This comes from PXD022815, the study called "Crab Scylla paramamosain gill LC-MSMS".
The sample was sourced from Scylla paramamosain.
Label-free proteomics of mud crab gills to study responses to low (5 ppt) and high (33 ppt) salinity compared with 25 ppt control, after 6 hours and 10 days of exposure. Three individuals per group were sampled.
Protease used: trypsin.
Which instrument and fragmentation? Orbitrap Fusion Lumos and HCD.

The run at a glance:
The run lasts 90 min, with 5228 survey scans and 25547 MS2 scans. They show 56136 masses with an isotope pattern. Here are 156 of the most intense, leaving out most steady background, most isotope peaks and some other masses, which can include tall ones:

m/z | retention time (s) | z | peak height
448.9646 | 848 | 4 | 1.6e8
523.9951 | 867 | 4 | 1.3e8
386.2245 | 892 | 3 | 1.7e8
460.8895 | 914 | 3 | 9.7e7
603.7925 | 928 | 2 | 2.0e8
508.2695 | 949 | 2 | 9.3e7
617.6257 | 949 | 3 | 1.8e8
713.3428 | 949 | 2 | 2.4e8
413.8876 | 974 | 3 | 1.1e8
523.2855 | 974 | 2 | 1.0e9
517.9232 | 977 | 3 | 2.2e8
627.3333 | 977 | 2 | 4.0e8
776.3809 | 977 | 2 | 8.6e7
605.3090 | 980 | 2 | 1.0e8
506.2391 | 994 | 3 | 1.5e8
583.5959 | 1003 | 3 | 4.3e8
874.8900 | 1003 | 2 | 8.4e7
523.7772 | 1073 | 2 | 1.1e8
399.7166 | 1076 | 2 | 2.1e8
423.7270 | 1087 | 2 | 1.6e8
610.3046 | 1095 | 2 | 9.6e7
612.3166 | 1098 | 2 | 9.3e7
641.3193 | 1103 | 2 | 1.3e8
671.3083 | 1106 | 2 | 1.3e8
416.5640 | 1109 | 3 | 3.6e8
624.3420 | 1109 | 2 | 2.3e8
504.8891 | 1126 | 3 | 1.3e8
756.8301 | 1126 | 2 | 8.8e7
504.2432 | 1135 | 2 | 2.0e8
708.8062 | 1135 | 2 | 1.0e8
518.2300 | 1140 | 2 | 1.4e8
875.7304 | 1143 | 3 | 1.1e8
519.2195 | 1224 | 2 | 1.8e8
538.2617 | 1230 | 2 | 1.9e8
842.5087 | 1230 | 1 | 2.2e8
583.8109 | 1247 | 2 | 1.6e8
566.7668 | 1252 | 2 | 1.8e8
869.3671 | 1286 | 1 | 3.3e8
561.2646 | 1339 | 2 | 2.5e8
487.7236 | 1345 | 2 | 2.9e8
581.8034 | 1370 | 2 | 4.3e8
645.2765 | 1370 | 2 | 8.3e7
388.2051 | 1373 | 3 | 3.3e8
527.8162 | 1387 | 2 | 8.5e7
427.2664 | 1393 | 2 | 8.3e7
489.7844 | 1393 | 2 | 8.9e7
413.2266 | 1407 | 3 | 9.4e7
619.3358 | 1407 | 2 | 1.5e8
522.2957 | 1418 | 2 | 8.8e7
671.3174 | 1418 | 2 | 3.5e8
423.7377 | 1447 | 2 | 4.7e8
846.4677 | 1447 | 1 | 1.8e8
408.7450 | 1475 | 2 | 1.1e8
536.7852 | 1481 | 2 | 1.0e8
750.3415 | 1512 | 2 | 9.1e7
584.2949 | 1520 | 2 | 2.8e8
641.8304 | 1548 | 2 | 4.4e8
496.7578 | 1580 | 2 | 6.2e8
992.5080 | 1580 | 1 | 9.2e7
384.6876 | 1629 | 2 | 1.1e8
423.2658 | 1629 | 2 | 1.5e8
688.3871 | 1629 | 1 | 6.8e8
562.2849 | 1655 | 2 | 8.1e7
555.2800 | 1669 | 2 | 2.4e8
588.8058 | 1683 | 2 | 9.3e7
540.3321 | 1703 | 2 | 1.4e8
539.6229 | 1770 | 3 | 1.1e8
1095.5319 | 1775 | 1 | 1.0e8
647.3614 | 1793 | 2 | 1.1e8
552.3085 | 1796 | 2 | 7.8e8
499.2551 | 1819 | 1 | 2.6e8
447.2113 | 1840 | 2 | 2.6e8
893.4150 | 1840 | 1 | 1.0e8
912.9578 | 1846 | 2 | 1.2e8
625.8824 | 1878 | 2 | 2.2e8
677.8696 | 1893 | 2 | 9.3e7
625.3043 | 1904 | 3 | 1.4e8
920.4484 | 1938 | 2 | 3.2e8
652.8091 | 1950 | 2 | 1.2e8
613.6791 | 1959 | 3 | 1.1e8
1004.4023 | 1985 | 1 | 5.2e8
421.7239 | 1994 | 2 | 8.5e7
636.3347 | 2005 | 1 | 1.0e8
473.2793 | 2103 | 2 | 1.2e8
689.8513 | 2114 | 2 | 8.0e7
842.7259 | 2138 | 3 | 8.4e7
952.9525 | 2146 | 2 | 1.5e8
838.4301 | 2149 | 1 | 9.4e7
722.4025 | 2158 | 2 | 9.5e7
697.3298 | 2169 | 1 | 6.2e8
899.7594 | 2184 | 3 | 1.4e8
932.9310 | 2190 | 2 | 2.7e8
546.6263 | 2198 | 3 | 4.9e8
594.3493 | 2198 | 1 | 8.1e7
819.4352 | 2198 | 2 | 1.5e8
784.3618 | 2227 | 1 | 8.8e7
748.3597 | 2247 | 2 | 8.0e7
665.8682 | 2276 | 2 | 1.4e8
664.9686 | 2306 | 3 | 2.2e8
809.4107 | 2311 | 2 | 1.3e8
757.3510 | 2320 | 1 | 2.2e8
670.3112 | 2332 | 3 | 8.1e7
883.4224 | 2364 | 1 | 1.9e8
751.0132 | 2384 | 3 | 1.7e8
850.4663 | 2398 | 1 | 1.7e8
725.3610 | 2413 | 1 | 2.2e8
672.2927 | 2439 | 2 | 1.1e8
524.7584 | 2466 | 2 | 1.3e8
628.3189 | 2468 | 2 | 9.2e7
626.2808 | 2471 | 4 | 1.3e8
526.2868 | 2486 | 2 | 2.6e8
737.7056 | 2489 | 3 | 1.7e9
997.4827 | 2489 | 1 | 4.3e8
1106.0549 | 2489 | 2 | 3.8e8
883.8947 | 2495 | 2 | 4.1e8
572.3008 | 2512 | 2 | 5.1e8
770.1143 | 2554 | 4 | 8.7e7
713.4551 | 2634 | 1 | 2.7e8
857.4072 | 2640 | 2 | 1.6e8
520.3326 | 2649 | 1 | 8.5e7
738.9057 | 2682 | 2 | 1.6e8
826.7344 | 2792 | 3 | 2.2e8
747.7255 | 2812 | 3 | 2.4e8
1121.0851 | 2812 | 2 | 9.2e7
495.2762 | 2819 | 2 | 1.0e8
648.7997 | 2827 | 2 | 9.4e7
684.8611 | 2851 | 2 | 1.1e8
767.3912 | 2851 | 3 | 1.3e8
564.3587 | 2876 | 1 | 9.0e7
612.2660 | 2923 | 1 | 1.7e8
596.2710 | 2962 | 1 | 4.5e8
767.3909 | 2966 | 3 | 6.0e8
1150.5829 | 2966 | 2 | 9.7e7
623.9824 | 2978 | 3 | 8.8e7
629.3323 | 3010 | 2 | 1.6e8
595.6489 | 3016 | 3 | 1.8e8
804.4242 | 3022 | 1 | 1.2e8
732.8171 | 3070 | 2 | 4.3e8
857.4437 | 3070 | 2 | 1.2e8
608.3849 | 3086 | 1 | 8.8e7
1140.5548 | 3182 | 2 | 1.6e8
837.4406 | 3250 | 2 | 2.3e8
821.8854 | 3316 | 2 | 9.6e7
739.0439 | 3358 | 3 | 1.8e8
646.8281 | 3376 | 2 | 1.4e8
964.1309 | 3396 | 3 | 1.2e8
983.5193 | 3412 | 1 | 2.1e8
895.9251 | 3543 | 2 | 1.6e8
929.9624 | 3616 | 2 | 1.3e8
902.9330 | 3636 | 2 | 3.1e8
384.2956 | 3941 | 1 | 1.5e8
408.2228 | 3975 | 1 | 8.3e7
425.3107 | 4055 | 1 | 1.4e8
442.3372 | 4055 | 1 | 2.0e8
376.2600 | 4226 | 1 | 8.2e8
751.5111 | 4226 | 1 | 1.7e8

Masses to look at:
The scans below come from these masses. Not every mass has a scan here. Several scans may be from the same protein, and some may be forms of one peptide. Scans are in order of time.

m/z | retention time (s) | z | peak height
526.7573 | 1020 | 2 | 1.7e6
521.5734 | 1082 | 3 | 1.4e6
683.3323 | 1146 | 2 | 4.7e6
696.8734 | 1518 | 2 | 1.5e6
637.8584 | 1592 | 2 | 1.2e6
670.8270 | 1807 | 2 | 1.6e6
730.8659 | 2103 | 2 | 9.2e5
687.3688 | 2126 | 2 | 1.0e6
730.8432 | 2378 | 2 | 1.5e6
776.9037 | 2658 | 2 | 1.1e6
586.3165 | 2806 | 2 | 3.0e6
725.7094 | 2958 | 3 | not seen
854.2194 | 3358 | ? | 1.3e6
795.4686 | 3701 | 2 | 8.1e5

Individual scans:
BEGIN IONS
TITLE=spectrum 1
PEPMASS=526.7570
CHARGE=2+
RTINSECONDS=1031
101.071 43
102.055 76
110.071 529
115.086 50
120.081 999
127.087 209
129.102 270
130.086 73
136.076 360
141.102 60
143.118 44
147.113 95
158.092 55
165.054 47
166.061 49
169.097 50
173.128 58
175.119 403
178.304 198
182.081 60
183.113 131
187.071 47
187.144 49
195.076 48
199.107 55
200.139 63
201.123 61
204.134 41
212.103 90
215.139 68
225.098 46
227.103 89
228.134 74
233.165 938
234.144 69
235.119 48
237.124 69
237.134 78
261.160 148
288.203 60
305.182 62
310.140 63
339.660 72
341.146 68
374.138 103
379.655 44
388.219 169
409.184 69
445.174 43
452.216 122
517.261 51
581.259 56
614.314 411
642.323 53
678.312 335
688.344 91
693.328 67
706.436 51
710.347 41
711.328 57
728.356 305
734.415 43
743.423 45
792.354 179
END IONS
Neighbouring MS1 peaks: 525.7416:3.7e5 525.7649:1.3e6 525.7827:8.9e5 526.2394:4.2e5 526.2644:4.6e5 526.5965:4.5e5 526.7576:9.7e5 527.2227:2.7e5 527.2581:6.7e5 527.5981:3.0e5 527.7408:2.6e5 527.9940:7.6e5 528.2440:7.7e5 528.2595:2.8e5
Annotation: 147.113 -> y1, 234.144 -> y2, 305.182 -> y3, 452.216 -> y4, 581.259 -> y5, 678.312 -> y6, 339.660 -> y6++, 792.354 -> y7, 261.160 -> b2, 129.102 -> y1-H2O, 130.086 -> y1-NH3, 388.219 -> y4-CH4SO, 517.261 -> y5-CH4SO, 614.314 -> y6-CH4SO, 728.356 -> y7-CH4SO, 233.165 -> a2, 341.146 -> int(NPE), 374.138 -> int(PEM(ox)), 445.174 -> int(PEM(ox)A), 102.055 -> immonium E, 120.081 -> immonium F
Candidate: FINPEM(ox)ASK
Probability: 99%

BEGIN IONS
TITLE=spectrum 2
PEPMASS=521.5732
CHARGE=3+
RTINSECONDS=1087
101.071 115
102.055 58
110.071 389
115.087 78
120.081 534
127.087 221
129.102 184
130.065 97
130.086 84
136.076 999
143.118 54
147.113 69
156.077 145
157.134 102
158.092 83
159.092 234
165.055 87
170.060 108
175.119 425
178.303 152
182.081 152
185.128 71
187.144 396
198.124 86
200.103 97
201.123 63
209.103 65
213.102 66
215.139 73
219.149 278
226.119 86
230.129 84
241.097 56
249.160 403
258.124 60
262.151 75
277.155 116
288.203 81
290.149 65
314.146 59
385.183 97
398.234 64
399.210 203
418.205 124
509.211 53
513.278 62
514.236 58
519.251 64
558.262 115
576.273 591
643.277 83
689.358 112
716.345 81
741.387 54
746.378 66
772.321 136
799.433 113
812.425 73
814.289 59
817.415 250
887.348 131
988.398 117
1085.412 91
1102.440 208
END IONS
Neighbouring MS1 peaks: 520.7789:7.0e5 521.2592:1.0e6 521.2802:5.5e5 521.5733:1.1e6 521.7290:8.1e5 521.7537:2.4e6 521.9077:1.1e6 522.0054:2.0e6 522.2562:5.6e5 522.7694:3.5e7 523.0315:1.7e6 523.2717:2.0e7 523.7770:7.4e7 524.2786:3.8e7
Annotation: 175.119 -> y1, 262.151 -> y2, 399.210 -> y3, 514.236 -> y4, 643.277 -> y5, 772.321 -> y6, 887.348 -> y7, 988.398 -> y8, 1102.440 -> y9, 158.092 -> y1-NH3, 1085.412 -> y9-NH3, 219.149 -> a2, 102.055 -> immonium E, 110.071 -> immonium H, 120.081 -> immonium F
Candidate: FVTINTDEEDHSR
Probability: 99%

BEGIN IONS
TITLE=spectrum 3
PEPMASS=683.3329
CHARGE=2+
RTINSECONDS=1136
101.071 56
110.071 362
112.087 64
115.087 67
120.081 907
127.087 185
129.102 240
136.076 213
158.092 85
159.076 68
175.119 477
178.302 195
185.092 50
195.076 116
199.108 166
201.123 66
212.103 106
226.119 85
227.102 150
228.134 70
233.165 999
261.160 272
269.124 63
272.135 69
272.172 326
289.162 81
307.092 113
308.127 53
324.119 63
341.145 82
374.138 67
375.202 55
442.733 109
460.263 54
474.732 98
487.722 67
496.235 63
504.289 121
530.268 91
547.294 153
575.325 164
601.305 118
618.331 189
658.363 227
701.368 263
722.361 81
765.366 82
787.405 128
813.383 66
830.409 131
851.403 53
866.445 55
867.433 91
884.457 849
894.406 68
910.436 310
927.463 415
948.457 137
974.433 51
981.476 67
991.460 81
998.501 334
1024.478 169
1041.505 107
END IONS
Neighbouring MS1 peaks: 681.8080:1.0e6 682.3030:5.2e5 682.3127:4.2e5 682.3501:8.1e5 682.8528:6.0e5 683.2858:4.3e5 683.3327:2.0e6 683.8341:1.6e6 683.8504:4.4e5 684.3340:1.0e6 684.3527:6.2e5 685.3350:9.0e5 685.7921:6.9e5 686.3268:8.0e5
Relative to scan 1, this peptide measures about 313.15 Da heavier. Recurring here: that scan's b2. Moved by the same mass: scan 1's y1 to 460.263 (y3 here), y2 to 547.294 (y4 here), y3 to 618.331 (y5 here), y4 to 765.366 (y6 here), y5 to 894.406 (y7 here).
Annotation: 175.119 -> y1, 289.162 -> y2, 460.263 -> y3, 547.294 -> y4, 618.331 -> y5, 765.366 -> y6, 894.406 -> y7, 991.460 -> y8, 496.235 -> y8++, 261.160 -> b2, 375.202 -> b3, 158.092 -> y1-NH3, 272.135 -> y2-NH3, 530.268 -> y4-NH3, 701.368 -> y6-CH4SO, 830.409 -> y7-CH4SO, 927.463 -> y8-CH4SO, 974.433 -> y8-NH3, 487.722 -> y8-NH3++, 1041.505 -> y9-CH4SO, 233.165 -> a2, 341.145 -> int(NPE), 374.138 -> int(PEM(ox)), 112.087 -> immonium R-NH3, 120.081 -> immonium F
Candidate: FINPEM(ox)ASK(carb)NR
Probability: 90%

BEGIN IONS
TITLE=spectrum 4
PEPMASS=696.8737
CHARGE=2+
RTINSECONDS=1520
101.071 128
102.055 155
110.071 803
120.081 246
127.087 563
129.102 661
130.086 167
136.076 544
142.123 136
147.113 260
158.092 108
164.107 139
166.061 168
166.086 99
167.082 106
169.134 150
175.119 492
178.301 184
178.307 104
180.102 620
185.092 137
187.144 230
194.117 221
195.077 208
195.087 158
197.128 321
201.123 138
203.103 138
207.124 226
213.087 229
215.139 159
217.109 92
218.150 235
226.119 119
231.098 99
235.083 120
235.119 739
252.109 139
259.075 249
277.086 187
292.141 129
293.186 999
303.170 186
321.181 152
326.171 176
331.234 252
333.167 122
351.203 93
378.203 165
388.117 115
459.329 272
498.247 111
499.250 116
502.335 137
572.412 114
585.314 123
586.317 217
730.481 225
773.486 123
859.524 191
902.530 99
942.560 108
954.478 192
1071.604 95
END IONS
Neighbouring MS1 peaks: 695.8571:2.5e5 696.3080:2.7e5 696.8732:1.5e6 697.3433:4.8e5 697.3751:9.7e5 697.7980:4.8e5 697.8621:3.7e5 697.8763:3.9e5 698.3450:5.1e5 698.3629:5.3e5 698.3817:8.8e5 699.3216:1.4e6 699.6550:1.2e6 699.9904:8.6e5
Annotation: 147.113 -> y1, 218.150 -> y2, 331.234 -> y3, 502.335 -> y4, 773.486 -> y7, 902.530 -> y8, 215.139 -> b2, 129.102 -> y1-H2O, 130.086 -> y1-NH3, 201.123 -> y2-NH3, 197.128 -> b2-H2O, 326.171 -> b3-H2O, 187.144 -> a2, 102.055 -> immonium E
Candidate: LTEM(ox)ESAIK(carb)LAK
Probability: 60%

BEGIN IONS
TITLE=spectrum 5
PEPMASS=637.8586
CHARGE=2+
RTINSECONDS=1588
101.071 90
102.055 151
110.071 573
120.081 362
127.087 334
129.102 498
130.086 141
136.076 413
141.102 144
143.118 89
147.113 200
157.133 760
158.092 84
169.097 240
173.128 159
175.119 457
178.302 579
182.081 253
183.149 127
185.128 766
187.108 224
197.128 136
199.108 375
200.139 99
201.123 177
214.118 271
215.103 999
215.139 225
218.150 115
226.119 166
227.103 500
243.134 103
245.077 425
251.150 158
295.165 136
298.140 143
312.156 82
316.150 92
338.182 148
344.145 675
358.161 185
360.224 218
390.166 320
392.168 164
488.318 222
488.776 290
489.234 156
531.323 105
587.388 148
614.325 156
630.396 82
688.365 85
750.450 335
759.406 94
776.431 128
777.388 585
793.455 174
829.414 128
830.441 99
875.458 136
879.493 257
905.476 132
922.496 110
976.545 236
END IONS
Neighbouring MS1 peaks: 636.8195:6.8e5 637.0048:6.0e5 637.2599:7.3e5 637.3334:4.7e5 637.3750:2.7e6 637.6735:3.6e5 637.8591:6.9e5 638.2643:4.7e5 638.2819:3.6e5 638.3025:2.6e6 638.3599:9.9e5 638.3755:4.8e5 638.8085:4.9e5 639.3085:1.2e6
Annotation: no assignments
Candidate: no reliable match

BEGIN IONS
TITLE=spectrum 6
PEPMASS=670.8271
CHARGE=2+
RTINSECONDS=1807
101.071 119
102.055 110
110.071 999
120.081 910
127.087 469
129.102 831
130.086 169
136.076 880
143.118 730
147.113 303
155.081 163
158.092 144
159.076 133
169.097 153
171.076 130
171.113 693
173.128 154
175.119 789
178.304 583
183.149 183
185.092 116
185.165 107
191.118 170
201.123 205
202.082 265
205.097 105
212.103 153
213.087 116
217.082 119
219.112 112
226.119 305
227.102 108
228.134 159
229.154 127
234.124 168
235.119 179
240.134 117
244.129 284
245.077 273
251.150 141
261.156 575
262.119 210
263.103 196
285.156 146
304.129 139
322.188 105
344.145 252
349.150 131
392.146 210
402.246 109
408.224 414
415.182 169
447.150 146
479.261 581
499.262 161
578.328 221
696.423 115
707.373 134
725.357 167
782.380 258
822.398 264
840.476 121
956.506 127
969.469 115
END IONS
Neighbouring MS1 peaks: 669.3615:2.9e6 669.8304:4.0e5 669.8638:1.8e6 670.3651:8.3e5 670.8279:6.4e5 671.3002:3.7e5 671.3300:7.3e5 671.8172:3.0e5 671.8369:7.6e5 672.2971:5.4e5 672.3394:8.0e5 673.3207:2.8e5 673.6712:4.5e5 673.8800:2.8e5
Annotation: 147.113 -> y1, 261.156 -> y2, 408.224 -> y3, 479.261 -> y4, 578.328 -> y5, 707.373 -> y6, 822.398 -> y7, 969.469 -> y8, 171.113 -> b2, 129.102 -> y1-H2O, 130.086 -> y1-NH3, 244.129 -> y2-NH3, 240.134 -> b3-H2O, 143.118 -> a2, 344.145 -> int(DEV), 349.150 -> int(SNF), 392.146 -> int(FDE), 415.182 -> int(DEVA), 102.055 -> immonium E, 120.081 -> immonium F
Candidate: VASNFDEVAFNK
Probability: 99%

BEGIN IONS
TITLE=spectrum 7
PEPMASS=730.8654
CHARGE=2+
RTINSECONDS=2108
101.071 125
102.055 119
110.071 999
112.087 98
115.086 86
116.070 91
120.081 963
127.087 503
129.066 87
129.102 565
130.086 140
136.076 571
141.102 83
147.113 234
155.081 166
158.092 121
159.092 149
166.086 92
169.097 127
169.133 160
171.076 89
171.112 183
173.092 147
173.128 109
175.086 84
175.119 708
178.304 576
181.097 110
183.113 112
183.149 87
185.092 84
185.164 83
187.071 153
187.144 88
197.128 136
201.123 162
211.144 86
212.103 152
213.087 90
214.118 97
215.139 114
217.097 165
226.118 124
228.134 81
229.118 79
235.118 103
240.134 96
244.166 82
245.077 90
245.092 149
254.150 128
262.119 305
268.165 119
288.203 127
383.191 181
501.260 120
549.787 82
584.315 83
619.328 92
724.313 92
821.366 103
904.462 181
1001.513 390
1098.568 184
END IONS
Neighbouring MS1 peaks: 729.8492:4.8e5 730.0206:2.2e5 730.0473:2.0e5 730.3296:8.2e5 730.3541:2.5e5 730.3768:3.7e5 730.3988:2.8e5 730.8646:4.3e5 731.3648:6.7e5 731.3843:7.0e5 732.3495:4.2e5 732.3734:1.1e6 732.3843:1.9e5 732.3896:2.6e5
Annotation: 147.113 -> y1, 619.328 -> y5, 904.462 -> y8, 1001.513 -> y9, 501.260 -> y9++, 1098.568 -> y10, 549.787 -> y10++, 262.119 -> b2, 129.102 -> y1-H2O, 130.086 -> y1-NH3, 245.092 -> b2-NH3, 268.165 -> int(PGL), 383.191 -> int(PGLD), 102.055 -> immonium E, 120.081 -> immonium F
Candidate: FNTPPGLDEETLK
Probability: 99%

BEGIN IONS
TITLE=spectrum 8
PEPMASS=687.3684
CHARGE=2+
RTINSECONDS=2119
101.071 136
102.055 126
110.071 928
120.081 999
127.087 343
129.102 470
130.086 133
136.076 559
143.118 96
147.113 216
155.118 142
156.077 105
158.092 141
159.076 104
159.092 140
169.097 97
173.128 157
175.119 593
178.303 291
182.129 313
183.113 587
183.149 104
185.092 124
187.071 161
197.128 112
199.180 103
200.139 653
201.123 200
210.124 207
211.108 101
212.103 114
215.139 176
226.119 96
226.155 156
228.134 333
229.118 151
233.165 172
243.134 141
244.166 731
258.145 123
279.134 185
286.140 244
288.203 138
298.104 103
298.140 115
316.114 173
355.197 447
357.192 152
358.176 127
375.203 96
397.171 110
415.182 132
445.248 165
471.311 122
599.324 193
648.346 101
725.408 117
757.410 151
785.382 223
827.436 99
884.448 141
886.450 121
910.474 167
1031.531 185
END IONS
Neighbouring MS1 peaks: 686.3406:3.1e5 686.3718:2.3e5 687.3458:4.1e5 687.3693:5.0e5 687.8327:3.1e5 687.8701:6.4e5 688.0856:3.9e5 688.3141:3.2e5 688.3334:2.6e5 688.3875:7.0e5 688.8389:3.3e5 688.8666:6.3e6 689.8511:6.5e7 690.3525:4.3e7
Annotation: 147.113 -> y1, 244.166 -> y2, 757.410 -> y7, 886.450 -> y8, 228.134 -> b2, 375.203 -> b3, 129.102 -> y1-H2O, 130.086 -> y1-NH3, 226.155 -> y2-H2O, 355.197 -> y3-H2O, 210.124 -> b2-H2O, 211.108 -> b2-NH3, 357.192 -> b3-H2O, 358.176 -> b3-NH3, 599.324 -> b5-H2O, 785.382 -> b7-H2O, 884.448 -> b8-H2O, 101.071 -> a1, 200.139 -> a2, 286.140 -> int(GEV), 298.104 -> int(EGE-H2O), 316.114 -> int(EGE), 415.182 -> int(EGEV), 102.055 -> immonium E, 120.081 -> immonium F
Candidate: QVFLEGEVVEPK
Probability: 99%

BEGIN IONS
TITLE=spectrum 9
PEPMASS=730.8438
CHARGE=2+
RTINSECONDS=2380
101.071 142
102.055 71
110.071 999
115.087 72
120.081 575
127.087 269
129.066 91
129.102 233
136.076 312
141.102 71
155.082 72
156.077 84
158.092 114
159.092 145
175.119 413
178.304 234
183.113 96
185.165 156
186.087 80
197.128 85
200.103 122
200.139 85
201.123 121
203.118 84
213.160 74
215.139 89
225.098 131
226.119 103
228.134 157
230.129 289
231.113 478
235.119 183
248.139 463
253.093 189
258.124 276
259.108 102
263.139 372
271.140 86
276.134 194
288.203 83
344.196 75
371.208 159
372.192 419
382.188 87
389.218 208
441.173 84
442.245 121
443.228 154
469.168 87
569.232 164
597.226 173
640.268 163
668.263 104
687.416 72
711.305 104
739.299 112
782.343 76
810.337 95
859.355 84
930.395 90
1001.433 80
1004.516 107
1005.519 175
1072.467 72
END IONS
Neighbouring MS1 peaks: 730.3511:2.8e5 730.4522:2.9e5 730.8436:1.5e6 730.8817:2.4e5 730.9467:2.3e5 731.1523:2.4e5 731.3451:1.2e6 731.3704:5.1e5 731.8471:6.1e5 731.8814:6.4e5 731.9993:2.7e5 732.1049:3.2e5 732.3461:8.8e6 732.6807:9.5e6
Annotation: 263.139 -> y2, 859.355 -> y8, 930.395 -> y9, 1001.433 -> y10, 1072.467 -> y11, 276.134 -> b2, 389.218 -> b3, 382.188 -> y3-H2O, 258.124 -> b2-H2O, 259.108 -> b2-NH3, 371.208 -> b3-H2O, 372.192 -> b3-NH3, 442.245 -> b4-H2O, 443.228 -> b4-NH3, 101.071 -> a1, 248.139 -> a2, 129.066 -> int(AG), 200.103 -> int(AAG), 225.098 -> int(DH-CO), 235.119 -> int(HP), 253.093 -> int(DH), 271.140 -> int(AAAG), 469.168 -> int(TDDH), 110.071 -> immonium H, 120.081 -> immonium F
Candidate: QFLAAAGATDDHPF
Probability: 90%

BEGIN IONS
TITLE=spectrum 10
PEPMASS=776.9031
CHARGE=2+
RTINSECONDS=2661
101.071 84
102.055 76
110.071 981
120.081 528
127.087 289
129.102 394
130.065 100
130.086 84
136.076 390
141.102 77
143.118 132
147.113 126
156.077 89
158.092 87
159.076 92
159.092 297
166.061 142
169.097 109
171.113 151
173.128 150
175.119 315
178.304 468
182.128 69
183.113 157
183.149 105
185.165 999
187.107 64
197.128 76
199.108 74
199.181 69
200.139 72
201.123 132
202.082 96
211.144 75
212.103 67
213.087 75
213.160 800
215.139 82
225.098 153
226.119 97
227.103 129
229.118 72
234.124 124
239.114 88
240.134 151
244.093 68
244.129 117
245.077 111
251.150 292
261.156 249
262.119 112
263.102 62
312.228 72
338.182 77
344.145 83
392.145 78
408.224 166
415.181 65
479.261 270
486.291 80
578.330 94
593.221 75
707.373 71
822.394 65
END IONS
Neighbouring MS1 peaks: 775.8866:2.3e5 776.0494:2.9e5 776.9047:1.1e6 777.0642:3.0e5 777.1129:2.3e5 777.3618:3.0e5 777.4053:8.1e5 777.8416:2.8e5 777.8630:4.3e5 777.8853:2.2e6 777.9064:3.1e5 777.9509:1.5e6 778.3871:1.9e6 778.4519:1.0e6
Compared with scan 6, the neutral mass is about 212.15 Da heavier. Shared peaks include scan 6's y1, y2, y3, y4, y5, y6 and y7.
Annotation: 147.113 -> y1, 261.156 -> y2, 408.224 -> y3, 479.261 -> y4, 578.330 -> y5, 707.373 -> y6, 822.394 -> y7, 213.160 -> b2, 312.228 -> b3, 129.102 -> y1-H2O, 130.086 -> y1-NH3, 244.129 -> y2-NH3, 185.165 -> a2, 344.145 -> int(DEV), 392.145 -> int(FDE), 415.181 -> int(DEVA), 102.055 -> immonium E, 120.081 -> immonium F
Candidate: VLVASNFDEVAFNK
Probability: 99%

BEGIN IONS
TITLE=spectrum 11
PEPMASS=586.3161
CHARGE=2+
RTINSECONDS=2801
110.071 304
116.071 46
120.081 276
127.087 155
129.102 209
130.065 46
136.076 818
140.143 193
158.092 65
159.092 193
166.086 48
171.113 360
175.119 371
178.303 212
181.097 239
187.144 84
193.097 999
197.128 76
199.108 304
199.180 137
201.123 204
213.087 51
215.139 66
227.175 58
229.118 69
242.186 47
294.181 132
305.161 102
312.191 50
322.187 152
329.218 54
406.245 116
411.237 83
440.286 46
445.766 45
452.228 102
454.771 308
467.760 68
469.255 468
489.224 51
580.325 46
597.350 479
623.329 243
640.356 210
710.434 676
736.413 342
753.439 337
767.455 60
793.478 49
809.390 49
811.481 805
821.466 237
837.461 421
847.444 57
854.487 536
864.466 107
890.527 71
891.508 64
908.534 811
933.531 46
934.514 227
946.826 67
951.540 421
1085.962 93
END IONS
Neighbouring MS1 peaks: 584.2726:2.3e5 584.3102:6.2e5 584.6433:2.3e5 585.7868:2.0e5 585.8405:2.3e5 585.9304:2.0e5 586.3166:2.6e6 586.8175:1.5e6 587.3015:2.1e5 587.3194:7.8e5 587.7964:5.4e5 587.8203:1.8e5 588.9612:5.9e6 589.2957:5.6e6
Annotation: no assignments
Candidate: unidentified

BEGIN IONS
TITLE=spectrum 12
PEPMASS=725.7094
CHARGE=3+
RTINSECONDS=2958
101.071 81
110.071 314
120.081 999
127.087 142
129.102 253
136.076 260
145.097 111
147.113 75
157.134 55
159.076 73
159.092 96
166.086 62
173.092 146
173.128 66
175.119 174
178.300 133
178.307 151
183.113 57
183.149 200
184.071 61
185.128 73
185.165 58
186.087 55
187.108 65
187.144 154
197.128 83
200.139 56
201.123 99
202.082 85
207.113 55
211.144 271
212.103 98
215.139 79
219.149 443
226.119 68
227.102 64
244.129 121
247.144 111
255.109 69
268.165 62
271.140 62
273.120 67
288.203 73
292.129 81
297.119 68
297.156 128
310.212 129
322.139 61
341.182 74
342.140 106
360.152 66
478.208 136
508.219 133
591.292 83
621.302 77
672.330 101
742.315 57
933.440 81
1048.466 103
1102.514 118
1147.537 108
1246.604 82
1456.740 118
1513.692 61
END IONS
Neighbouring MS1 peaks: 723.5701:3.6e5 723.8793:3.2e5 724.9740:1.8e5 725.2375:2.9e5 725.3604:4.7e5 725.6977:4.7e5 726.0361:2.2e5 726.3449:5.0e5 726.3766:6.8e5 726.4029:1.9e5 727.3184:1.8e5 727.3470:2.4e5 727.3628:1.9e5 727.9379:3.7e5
Annotation: 147.113 -> y1, 672.330 -> y6, 933.440 -> y8, 1048.466 -> y9, 1147.537 -> y10, 1246.604 -> y11, 1456.740 -> y13, 247.144 -> b2, 129.102 -> y1-H2O, 219.149 -> a2, 255.109 -> int(SAN-H2O), 273.120 -> int(SAN), 310.212 -> int(PLV), 360.152 -> int(SANS), 110.071 -> immonium H, 120.081 -> immonium F
Candidate: FVSANSLPLVVDFNHETASK
Probability: 90%

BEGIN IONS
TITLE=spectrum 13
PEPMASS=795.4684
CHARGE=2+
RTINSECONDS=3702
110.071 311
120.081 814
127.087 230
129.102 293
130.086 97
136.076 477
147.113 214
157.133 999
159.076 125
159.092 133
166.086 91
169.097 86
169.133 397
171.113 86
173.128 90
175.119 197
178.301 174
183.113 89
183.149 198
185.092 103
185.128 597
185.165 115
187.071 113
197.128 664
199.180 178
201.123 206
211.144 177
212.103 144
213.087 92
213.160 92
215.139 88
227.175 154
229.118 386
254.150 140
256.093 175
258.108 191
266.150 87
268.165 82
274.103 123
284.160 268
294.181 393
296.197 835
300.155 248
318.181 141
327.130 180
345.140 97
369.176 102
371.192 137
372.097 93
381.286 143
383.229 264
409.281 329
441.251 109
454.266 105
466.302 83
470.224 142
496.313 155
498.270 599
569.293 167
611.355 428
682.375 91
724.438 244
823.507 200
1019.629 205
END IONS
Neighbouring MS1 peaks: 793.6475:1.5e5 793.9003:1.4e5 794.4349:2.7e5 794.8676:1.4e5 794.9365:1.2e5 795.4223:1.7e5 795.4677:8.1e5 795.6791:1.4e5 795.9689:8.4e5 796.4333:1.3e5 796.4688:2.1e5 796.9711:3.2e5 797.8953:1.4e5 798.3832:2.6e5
Annotation: 147.113 -> y1, 294.181 -> y2, 441.251 -> y3, 498.270 -> y4, 611.355 -> y5, 724.438 -> y6, 823.507 -> y7, 1019.629 -> y9, 185.128 -> b2, 129.102 -> y1-H2O, 130.086 -> y1-NH3, 157.133 -> a2, 256.093 -> int(DAS-H2O), 266.150 -> int(SPV-H2O), 274.103 -> int(DAS), 284.160 -> int(SPV), 296.197 -> int(PVV), 300.155 -> int(IDA), 318.181 -> int(IGF), 383.229 -> int(SPVV), 409.281 -> int(PVVI), 120.081 -> immonium F
Candidate: ALIDASPVVIIGFFK
Probability: 99%

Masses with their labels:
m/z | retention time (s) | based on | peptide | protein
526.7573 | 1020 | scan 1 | FINPEM(ox)ASK | RRM domain-containing protein (A0AAW0TDN0)
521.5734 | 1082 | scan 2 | FVTINTDEEDHSR | Protein disulfide-isomerase (A0AAW0SPC2)
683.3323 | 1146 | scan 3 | FINPEM(ox)ASK(carb)NR | RRM domain-containing protein (A0AAW0TDN0)
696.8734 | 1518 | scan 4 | LTEM(ox)ESAIK(carb)LAK (uncertain) | Protein disulfide-isomerase (A0AAW0SPC2), if the peptide is right
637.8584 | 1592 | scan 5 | not assigned | -
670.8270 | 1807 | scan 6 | VASNFDEVAFNK | Protein disulfide-isomerase (A0AAW0SPC2)
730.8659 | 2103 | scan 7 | FNTPPGLDEETLK | RRM domain-containing protein (A0AAW0TDN0)
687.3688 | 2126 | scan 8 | QVFLEGEVVEPK | RRM domain-containing protein (A0AAW0TDN0)
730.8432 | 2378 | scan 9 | QFLAAAGATDDHPF | Protein disulfide-isomerase (A0AAW0SPC2)
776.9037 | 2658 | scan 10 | VLVASNFDEVAFNK | Protein disulfide-isomerase (A0AAW0SPC2)
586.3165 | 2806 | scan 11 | not assigned | -
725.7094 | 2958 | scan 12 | FVSANSLPLVVDFNHETASK | Protein disulfide-isomerase (A0AAW0SPC2)
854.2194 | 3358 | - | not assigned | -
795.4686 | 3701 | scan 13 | ALIDASPVVIIGFFK | Protein disulfide-isomerase (A0AAW0SPC2)

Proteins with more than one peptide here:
- Scans 1, 3, 7 and 8: 4 peptides of RRM domain-containing protein (O3P69_016316, A0AAW0TDN0). These scans cover residues 404-414 and 425-449 of its 515 residues.
- Scans 2, 6, 9, 10, 12 and 13: 6 peptides of Protein disulfide-isomerase (O3P69_013689, A0AAW0SPC2). These scans cover residues 148-162, 171-184, 228-247, 288-300 and 371-384 of its 526 residues. Scan 4 may belong here too.